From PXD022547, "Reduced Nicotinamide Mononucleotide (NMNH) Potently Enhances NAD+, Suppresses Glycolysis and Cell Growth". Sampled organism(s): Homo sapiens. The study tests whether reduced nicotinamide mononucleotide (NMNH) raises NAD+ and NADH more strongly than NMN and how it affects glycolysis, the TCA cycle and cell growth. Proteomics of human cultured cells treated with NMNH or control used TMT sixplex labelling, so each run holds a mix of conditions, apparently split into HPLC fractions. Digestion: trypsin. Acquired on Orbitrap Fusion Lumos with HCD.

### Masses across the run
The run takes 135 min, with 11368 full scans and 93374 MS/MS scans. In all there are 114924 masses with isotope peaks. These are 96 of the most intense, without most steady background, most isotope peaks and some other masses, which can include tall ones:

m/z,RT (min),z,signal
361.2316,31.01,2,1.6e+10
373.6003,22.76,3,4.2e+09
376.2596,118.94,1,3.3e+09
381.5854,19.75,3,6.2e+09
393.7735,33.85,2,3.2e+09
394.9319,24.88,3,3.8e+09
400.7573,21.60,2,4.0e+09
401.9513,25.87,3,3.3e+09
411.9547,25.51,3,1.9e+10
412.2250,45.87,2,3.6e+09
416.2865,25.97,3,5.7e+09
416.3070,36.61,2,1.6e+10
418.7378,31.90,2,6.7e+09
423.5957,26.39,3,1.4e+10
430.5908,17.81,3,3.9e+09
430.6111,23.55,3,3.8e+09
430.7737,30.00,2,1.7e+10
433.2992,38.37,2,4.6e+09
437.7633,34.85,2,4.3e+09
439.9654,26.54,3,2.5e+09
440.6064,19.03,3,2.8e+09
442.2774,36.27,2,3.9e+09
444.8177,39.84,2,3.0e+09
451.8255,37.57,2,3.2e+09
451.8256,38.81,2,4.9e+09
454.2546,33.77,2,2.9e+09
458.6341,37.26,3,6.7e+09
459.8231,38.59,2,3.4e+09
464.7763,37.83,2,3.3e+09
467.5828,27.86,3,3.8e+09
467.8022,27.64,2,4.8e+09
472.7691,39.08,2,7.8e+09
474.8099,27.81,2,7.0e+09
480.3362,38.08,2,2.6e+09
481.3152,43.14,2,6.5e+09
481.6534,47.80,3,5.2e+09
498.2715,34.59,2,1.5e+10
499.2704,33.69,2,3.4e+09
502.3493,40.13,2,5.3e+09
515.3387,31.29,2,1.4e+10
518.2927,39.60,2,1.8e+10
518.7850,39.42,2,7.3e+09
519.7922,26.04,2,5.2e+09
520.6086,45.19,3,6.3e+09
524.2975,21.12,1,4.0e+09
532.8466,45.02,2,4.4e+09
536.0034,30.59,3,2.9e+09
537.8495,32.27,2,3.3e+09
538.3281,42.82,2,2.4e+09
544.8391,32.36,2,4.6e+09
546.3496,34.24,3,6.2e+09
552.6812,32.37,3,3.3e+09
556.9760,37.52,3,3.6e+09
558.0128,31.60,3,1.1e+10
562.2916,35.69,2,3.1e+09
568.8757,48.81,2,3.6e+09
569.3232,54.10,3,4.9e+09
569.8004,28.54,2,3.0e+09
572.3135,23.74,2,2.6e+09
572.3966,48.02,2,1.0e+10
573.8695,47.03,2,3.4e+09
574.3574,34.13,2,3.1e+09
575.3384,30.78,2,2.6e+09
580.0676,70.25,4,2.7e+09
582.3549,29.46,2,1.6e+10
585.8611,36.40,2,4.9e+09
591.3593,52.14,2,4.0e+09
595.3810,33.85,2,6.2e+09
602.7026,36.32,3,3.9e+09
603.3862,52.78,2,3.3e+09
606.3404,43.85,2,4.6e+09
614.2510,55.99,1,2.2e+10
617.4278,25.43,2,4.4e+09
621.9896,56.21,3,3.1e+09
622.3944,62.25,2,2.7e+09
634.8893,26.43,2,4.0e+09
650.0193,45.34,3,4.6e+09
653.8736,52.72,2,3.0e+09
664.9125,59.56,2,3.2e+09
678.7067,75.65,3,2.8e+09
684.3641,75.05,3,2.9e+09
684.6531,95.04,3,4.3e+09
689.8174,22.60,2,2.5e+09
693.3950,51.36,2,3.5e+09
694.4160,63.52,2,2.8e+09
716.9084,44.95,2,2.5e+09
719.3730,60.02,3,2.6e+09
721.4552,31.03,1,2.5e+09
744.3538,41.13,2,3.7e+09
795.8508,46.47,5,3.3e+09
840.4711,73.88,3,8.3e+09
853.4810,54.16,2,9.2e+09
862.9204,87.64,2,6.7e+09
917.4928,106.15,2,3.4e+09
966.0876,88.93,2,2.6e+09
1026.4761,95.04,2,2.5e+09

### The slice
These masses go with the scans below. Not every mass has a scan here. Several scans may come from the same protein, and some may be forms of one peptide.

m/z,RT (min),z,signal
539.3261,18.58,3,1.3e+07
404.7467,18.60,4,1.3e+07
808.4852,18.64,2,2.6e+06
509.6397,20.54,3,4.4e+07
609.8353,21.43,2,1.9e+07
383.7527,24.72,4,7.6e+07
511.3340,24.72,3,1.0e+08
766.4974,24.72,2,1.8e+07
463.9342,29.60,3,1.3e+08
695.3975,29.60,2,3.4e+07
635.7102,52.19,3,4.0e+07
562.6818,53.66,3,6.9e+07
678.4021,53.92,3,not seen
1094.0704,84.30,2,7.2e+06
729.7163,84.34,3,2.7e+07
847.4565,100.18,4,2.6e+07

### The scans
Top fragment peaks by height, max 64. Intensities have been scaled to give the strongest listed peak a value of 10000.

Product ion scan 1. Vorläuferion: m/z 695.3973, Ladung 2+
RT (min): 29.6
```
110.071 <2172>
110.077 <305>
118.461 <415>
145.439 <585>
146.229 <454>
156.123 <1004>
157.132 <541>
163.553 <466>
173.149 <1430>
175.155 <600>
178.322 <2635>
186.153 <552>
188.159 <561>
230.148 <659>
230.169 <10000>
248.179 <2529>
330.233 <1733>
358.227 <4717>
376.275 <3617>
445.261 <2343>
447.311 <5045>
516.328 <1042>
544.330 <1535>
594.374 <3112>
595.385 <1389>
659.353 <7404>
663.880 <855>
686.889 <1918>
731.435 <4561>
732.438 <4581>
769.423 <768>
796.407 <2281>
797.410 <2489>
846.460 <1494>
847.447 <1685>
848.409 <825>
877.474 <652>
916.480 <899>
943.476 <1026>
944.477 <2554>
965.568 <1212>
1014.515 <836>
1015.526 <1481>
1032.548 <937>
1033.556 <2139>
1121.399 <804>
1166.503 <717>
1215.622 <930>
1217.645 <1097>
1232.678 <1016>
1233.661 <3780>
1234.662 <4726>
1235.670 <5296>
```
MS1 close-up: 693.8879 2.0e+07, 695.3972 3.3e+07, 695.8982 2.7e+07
Best hit: [+229.1629]-QSVDHFAK[+229.1629]
How sure: 0.99
Interpreted peaks: 110.071 imm. H, 230.169 intact tag, 330.233 a1, 358.227 b1, 376.275 y1, 445.261 b2, 447.311 y2, 516.328 a3, 544.330 b3, 594.374 y3, 659.353 b4, 686.889 prec-NH3++, 731.435 y4, 796.407 b5, 846.460 y5, 943.476 b6, 1014.515 b7, 1015.526 y7-NH3, 1032.548 y7

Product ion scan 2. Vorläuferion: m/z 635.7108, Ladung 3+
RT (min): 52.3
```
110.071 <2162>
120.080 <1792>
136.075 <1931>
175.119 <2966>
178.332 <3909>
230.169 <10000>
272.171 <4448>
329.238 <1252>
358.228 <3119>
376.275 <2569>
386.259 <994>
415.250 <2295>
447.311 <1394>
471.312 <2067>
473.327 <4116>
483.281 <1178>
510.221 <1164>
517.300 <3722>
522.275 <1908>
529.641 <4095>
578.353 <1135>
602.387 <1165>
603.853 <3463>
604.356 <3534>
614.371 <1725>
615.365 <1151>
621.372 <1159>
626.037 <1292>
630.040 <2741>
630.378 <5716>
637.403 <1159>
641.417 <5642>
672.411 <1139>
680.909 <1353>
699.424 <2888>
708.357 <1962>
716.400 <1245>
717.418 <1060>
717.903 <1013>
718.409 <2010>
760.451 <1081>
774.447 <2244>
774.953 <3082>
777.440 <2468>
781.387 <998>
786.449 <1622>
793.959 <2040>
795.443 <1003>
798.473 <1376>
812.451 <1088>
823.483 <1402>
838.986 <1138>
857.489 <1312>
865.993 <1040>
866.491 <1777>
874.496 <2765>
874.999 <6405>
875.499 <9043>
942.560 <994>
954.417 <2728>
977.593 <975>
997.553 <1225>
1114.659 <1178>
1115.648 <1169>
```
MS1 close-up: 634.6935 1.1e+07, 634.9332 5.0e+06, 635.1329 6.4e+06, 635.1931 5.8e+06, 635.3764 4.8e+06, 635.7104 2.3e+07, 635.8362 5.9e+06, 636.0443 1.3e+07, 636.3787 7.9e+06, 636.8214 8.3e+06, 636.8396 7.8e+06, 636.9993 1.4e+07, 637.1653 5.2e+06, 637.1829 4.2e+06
Best hit: [+229.1629]-QILDSAASLTGSK[+229.1629]R
How sure: 0.99
Interpreted peaks: 175.119 y1, 230.169 intact tag, 358.228 b1, 471.312 b2, 602.387 y3-NH3, 603.853 y10++, 604.356 y10++ M+1, 630.040 prec-NH3+++, 630.378 prec-NH3+++ M+1, 699.424 b4, 717.903 y12++, 760.451 y5-NH3, 774.447 y13++, 774.953 y13++ M+1, 786.449 b5, 857.489 b6, 865.993 b13++, 866.491 b13++ M+1, 977.593 y7, 997.553 b8-H2O

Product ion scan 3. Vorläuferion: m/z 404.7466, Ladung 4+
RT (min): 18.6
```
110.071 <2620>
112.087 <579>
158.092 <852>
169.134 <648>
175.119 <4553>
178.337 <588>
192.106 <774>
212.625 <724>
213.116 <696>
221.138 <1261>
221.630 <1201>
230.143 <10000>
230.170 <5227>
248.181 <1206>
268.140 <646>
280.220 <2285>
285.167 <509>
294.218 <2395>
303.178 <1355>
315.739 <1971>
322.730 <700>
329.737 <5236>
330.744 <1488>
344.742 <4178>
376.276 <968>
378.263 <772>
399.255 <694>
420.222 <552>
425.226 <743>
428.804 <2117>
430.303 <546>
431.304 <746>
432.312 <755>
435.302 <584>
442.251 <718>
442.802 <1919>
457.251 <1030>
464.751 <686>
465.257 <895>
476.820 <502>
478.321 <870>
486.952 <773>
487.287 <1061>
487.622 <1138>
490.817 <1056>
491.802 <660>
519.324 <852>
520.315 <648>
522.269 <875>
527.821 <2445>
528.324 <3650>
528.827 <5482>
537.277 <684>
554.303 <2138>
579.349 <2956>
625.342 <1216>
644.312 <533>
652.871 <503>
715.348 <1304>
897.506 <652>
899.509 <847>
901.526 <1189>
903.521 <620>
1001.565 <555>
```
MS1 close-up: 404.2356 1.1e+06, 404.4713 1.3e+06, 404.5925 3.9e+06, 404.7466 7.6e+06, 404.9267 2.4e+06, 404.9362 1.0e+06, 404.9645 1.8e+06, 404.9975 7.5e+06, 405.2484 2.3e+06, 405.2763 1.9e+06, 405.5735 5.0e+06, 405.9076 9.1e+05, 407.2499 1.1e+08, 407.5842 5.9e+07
Best hit: [+229.1629]-K[+229.1629]TPVASDQRR
How sure: 0.99
Interpreted peaks: 112.087 imm. R-NH3, 158.092 y1-NH3, 175.119 y1, 192.106 y4+++, 221.630 y3-NH3++, 230.143 y3++, 230.170 intact tag, 294.218 b1++, 344.742 b2++, 442.251 y3-NH3, 442.802 b4++, 464.751 y8++, 478.321 b5++, 579.349 b7++, 644.312 y5-NH3, 715.348 y6-NH3

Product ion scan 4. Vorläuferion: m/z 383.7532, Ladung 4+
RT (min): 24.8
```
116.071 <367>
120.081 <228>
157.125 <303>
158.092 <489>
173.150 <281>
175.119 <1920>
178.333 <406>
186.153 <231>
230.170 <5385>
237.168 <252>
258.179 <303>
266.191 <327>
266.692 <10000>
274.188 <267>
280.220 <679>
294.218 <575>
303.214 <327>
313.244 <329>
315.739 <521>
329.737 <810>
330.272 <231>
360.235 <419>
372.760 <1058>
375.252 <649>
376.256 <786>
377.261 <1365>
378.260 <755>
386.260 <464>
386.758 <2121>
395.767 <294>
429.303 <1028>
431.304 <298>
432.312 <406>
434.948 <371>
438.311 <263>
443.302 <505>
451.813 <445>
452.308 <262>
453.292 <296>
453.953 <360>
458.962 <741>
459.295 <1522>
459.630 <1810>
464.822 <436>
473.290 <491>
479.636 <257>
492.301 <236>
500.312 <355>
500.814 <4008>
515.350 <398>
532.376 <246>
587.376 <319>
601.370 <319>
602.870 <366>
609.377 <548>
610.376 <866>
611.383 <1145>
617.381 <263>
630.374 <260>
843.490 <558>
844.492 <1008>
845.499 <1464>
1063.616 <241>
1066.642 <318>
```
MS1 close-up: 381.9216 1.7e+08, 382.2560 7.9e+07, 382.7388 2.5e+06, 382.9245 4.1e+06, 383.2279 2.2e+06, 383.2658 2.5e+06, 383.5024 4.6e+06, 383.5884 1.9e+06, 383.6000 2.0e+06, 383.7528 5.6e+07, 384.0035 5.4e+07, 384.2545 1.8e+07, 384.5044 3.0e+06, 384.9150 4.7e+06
Best hit: [+229.1629]-K[+229.1629]ANLDK[+229.1629]R
How sure: 0.99
Interpreted peaks: 158.092 y1-NH3, 175.119 y1, 230.170 intact tag, 258.179 y2-NH3++, 266.692 y2++, 294.218 b1++, 329.737 b2++, 386.758 b3++, 443.302 b4++, 473.290 y6++, 492.301 b5-NH3++, 500.814 b5++, 515.350 y2-NH3, 532.376 y2, 630.374 y3-NH3

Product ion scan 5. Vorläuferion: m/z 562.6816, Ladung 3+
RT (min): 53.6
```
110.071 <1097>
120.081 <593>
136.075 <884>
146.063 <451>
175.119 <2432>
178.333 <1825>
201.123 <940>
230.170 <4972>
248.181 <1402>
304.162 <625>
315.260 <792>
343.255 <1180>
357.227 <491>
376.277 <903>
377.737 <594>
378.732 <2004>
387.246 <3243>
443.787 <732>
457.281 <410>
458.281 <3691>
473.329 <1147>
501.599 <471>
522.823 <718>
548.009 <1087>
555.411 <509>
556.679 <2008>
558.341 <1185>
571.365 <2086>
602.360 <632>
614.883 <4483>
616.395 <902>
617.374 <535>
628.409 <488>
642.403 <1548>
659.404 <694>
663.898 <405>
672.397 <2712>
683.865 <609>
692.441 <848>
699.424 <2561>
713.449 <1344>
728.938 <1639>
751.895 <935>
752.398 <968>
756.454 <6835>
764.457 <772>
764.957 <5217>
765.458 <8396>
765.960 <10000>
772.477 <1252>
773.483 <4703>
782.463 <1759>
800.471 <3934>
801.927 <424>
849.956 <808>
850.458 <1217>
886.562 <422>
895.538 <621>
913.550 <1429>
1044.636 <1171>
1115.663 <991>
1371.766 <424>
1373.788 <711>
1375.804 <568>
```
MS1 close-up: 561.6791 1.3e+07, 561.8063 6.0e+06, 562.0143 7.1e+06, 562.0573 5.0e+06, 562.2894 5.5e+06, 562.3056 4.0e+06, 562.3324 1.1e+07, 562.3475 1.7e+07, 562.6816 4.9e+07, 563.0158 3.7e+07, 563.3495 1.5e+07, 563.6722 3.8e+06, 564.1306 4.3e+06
Best hit: [+229.1629]-LDLAGTLPGSK[+229.1629]R
How sure: 0.99
Interpreted peaks: 175.119 y1, 230.170 intact tag, 315.260 a1, 343.255 b1, 378.732 y5-NH3++, 387.246 y5++, 443.787 y6++, 458.281 b2, 522.823 y8++, 556.679 prec-H2O+++, 558.341 y9++, 571.365 b3, 614.883 y10++, 642.403 b4, 659.404 y4-NH3, 672.397 y11++, 699.424 b5, 772.477 a6, 773.483 y5, 782.463 b6-H2O, 800.471 b6, 886.562 y6, 895.538 b7-H2O, 913.550 b7, 1044.636 y8, 1115.663 y9

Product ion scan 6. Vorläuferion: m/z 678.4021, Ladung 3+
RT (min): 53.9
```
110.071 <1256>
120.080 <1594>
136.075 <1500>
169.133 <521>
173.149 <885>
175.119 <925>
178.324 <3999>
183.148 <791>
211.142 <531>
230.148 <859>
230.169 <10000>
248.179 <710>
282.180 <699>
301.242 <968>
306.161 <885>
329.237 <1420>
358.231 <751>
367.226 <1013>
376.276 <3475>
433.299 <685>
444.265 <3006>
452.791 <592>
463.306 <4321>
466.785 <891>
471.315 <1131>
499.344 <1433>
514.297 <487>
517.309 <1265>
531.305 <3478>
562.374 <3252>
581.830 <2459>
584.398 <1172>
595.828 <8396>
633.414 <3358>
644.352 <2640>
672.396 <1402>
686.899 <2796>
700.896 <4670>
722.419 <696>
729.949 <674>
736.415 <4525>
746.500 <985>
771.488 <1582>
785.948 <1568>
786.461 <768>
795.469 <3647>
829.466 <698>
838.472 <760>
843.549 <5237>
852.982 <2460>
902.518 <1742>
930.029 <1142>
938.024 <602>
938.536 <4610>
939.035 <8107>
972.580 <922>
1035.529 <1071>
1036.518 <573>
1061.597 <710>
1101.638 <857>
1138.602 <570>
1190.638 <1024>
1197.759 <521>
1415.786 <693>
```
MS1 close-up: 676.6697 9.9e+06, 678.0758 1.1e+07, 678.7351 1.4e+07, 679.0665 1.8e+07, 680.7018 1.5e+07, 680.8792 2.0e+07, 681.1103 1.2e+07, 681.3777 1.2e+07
Best hit: [+229.1629]-VDMK[+229.1629]EEPLAVSK[+229.1629]
How sure: 0.99
Interpreted peaks: 183.148 internal-PL-CO, 211.142 internal-PL, 230.169 intact tag, 282.180 internal-PLA, 301.242 a1, 329.237 b1, 376.276 y1, 444.265 b2, 463.306 y2, 466.785 b4++, 531.305 b5++, 562.374 y3, 595.828 b6++, 633.414 y4, 644.352 b7++, 672.396 prec-H2O+++, 700.896 b8++, 729.949 y9++, 736.415 b9++, 746.500 y5, 785.948 b10++, 786.461 y10-H2O++, 795.469 y10++, 829.466 b11++, 843.549 y6, 852.982 y11++, 1061.597 b5, 1101.638 y8, 1190.638 b6

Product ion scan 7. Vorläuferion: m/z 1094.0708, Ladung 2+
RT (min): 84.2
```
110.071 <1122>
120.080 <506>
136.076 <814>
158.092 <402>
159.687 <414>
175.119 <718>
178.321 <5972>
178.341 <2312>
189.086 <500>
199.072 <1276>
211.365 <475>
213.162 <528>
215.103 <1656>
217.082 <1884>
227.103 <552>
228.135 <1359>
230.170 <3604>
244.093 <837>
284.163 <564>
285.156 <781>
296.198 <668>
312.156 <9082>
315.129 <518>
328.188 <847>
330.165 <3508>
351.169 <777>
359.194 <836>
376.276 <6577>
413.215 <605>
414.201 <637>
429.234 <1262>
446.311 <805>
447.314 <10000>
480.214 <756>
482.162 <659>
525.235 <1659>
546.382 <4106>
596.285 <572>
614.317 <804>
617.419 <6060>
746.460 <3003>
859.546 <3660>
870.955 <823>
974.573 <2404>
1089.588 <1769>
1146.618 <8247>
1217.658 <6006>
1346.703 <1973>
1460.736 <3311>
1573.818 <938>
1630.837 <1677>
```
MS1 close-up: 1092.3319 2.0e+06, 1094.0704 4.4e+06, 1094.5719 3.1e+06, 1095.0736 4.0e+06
Best hit: DTLVQGLNEAGDDLEAVAK[+229.1629]
How sure: 0.99
Interpreted peaks: 189.086 a2, 199.072 b2-H2O, 213.162 internal-LV, 217.082 b2, 228.135 internal-VQ, 230.170 intact tag, 244.093 internal-NE, 285.156 internal-VQG, 312.156 b3-H2O, 315.129 internal-NEA, 330.165 b3, 376.276 y1, 413.215 internal-QGLN, 414.201 internal-GLNE, 429.234 b4, 447.314 y2, 546.382 y3, 614.317 b6, 617.419 y4, 746.460 y5, 859.546 y6, 870.955 y15-H2O++, 974.573 y7, 1089.588 y8, 1146.618 y9, 1217.658 y10, 1346.703 y11, 1460.736 y12, 1573.818 y13, 1630.837 y14

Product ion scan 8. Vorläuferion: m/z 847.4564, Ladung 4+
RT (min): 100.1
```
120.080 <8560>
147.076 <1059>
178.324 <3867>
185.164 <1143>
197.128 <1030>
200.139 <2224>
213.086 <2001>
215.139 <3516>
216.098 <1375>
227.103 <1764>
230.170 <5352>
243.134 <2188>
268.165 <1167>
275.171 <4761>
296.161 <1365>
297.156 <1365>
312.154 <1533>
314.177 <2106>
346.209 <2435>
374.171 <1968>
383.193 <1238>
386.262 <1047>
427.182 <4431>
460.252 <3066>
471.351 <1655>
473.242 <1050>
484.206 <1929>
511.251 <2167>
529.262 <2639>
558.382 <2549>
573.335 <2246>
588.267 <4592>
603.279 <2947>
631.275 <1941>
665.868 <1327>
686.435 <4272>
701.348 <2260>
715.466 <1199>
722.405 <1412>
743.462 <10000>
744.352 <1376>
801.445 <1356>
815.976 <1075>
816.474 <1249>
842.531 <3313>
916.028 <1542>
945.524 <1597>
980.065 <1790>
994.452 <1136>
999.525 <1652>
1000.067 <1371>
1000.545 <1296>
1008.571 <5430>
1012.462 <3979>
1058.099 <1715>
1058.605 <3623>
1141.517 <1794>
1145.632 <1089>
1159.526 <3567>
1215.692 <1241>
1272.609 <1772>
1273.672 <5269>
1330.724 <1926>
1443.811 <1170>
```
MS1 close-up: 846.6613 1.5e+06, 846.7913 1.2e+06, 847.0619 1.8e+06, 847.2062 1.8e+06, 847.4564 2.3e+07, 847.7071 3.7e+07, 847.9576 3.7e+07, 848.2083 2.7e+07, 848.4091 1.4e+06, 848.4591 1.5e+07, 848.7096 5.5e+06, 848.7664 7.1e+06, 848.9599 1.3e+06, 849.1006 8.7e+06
Best hit: no reliable match

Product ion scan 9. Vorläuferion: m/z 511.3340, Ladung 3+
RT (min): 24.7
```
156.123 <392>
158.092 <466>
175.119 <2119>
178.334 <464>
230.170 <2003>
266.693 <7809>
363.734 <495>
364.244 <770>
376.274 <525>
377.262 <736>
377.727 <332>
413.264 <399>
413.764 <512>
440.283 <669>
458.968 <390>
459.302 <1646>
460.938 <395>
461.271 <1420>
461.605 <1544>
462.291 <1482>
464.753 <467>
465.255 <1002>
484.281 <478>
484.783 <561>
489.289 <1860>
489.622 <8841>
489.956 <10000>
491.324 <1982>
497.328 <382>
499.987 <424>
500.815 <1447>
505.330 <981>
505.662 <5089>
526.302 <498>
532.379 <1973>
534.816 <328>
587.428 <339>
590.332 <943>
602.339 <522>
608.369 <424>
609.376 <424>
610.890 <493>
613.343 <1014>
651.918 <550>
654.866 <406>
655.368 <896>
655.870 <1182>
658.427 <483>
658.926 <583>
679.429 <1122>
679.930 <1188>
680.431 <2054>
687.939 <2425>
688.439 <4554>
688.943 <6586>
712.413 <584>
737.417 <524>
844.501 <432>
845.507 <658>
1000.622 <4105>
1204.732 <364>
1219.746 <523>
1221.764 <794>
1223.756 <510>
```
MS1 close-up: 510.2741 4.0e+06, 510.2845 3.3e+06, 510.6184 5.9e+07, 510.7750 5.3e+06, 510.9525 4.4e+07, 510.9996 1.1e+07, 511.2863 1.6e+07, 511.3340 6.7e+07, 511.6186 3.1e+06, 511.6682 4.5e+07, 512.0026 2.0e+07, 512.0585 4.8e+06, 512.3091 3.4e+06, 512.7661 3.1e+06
Same neutral mass as scan 4, in a different charge state and at about the same time. The peaks in common include that scan's b5++, y1, y2 and y2++.
Best hit: [+229.1629]-K[+229.1629]ANLDK[+229.1629]R
How sure: 0.80
Interpreted peaks: 158.092 y1-NH3, 175.119 y1, 230.170 intact tag, 266.693 y2++, 500.815 b5++, 505.330 prec-H2O+++, 505.662 prec-NH3+++, 532.379 y2, 587.428 b1, 1000.622 b5

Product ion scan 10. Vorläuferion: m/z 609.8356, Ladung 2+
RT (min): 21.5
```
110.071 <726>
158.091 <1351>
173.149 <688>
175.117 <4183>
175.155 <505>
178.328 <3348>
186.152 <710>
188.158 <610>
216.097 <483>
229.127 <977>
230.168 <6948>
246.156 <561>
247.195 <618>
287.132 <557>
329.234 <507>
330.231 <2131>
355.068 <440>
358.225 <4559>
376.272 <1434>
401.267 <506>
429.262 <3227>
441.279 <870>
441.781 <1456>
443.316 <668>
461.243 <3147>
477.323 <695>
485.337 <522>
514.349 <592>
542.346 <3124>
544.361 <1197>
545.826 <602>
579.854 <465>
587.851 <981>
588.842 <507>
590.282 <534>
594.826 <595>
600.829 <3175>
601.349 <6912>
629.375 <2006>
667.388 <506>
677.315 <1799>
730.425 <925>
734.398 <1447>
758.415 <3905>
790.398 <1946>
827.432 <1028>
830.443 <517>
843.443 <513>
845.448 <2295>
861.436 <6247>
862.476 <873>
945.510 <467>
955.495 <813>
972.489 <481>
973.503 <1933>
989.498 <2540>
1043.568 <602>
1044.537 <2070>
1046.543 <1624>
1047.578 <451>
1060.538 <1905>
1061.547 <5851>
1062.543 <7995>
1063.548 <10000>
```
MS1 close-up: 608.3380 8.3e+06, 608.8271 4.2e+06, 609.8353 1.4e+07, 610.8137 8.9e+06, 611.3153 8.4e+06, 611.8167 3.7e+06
Best hit: [+229.1629]-QALSESQAR
How sure: 0.99
Interpreted peaks: 158.091 y1-NH3, 175.117 y1, 216.097 internal-SQ, 229.127 y2-NH3, 230.168 intact tag, 246.156 y2, 287.132 y5-NH3++, 330.231 a1, 358.225 b1, 401.267 a2, 429.262 b2, 461.243 y4, 514.349 a3, 542.346 b3, 590.282 y5, 600.829 prec-H2O++, 629.375 b4, 677.315 y6, 730.425 a5, 758.415 b5, 790.398 y7, 827.432 b6-H2O, 845.448 b6, 861.436 y8, 945.510 a7, 955.495 b7-H2O, 973.503 b7, 1044.537 b8

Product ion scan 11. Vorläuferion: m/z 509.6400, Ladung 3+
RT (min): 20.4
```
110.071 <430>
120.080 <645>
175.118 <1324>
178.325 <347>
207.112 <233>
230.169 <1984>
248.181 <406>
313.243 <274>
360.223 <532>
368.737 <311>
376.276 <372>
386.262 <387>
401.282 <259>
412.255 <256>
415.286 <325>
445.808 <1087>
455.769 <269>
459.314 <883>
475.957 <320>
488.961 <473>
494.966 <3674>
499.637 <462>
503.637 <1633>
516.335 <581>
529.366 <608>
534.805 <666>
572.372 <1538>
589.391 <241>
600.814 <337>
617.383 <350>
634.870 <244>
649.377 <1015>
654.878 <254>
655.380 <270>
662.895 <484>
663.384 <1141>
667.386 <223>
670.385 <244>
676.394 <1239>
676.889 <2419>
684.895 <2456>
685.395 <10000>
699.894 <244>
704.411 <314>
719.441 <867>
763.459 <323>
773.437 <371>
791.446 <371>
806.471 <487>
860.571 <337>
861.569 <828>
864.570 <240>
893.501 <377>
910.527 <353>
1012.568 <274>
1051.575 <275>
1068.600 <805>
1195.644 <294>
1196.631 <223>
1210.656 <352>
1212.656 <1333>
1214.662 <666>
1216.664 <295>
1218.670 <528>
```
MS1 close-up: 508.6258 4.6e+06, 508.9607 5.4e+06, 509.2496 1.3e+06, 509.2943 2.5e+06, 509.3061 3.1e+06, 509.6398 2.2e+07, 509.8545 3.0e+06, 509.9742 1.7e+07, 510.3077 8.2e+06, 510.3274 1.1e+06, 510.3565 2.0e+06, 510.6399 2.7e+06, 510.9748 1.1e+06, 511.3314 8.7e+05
Best hit: [+229.1629]-LGGTPPADGK[+229.1629]R
How sure: 0.60
Interpreted peaks: 175.118 y1, 230.169 intact tag, 503.637 prec-H2O+++, 572.372 y3-NH3, 589.391 y3, 676.889 b10++

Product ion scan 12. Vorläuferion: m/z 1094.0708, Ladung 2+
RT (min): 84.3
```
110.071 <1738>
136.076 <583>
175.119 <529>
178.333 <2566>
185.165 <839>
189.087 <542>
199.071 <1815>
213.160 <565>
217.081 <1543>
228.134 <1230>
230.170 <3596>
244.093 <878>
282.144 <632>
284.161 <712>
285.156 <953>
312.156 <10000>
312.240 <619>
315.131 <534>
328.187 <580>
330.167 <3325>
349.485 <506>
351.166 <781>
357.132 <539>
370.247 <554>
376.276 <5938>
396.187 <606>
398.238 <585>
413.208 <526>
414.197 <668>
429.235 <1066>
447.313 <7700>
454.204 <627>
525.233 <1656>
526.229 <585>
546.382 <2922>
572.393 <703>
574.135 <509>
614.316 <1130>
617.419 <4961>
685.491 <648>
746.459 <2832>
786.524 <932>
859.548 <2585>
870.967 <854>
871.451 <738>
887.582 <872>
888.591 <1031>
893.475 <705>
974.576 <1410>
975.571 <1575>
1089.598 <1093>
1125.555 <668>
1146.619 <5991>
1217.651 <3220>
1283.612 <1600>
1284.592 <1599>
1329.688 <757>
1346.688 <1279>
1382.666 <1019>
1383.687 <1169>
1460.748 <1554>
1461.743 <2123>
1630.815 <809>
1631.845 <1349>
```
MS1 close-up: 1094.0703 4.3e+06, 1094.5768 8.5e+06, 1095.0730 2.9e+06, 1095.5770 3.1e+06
The same precursor as scan 7 and at about the same time. The peaks in common include that scan's y5, y6, y7, y8, y9, y10, y11 and y12.
Best hit: DTLVQGLNEAGDDLEAVAK[+229.1629]
How sure: 0.99
Interpreted peaks: 185.165 internal-LV-CO, 189.087 a2, 199.071 b2-H2O, 213.160 internal-LV, 217.081 b2, 228.134 internal-VQ, 230.170 intact tag, 244.093 internal-NE, 285.156 internal-VQG, 312.156 b3-H2O, 315.131 internal-NEA, 330.167 b3, 376.276 y1, 398.238 internal-LVQG, 414.197 internal-GLNE, 429.235 b4, 447.313 y2, 546.382 y3, 614.316 b6, 617.419 y4, 746.459 y5, 859.548 y6, 871.451 y15-NH3++, 974.576 y7, 975.571 y7 M+1, 1089.598 y8, 1146.619 y9, 1217.651 y10, 1329.688 y11-NH3, 1346.688 y11, 1460.748 y12, 1461.743 y12 M+1

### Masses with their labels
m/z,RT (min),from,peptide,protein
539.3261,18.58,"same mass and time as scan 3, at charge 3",[+229.1629]-K[+229.1629]TPVASDQRR,MKI67
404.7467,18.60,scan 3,[+229.1629]-K[+229.1629]TPVASDQRR,MKI67
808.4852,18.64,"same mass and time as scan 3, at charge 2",[+229.1629]-K[+229.1629]TPVASDQRR,MKI67
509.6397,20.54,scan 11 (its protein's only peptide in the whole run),[+229.1629]-LGGTPPADGK[+229.1629]R (uncertain),"ZBTB9, if the peptide is right (rests on one peptide)"
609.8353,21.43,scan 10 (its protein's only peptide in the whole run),[+229.1629]-QALSESQAR,KIFC3 (rests on one peptide)
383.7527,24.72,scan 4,[+229.1629]-K[+229.1629]ANLDK[+229.1629]R,BZW2
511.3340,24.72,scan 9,[+229.1629]-K[+229.1629]ANLDK[+229.1629]R (uncertain),"BZW2, if the peptide is right"
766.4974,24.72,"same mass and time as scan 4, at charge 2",[+229.1629]-K[+229.1629]ANLDK[+229.1629]R,BZW2
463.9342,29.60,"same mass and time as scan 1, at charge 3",[+229.1629]-QSVDHFAK[+229.1629],BZW2
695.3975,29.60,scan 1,[+229.1629]-QSVDHFAK[+229.1629],BZW2
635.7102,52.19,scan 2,[+229.1629]-QILDSAASLTGSK[+229.1629]R,MKI67
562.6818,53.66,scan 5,[+229.1629]-LDLAGTLPGSK[+229.1629]R,MKI67
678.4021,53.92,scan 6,[+229.1629]-VDMK[+229.1629]EEPLAVSK[+229.1629],MKI67
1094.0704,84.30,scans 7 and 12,DTLVQGLNEAGDDLEAVAK[+229.1629],BZW2
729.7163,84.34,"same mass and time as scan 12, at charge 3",DTLVQGLNEAGDDLEAVAK[+229.1629],BZW2
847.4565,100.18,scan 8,unassigned,-

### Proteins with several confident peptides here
- Scans 1, 4, 7 and 12: 3 peptides of eIF5-mimic protein 1 (BZW2, Q9Y6E2). These scans cover residues 32-50, 209-215 and 225-232 of its 419 residues. Scan 9 may belong here too.
- Scans 2, 3, 5 and 6: 4 peptides of Proliferation marker protein Ki-67 (MKI67, P46013). These scans cover residues 587-596, 1198-1209, 1682-1695 and 2489-2500 of its 3256 residues.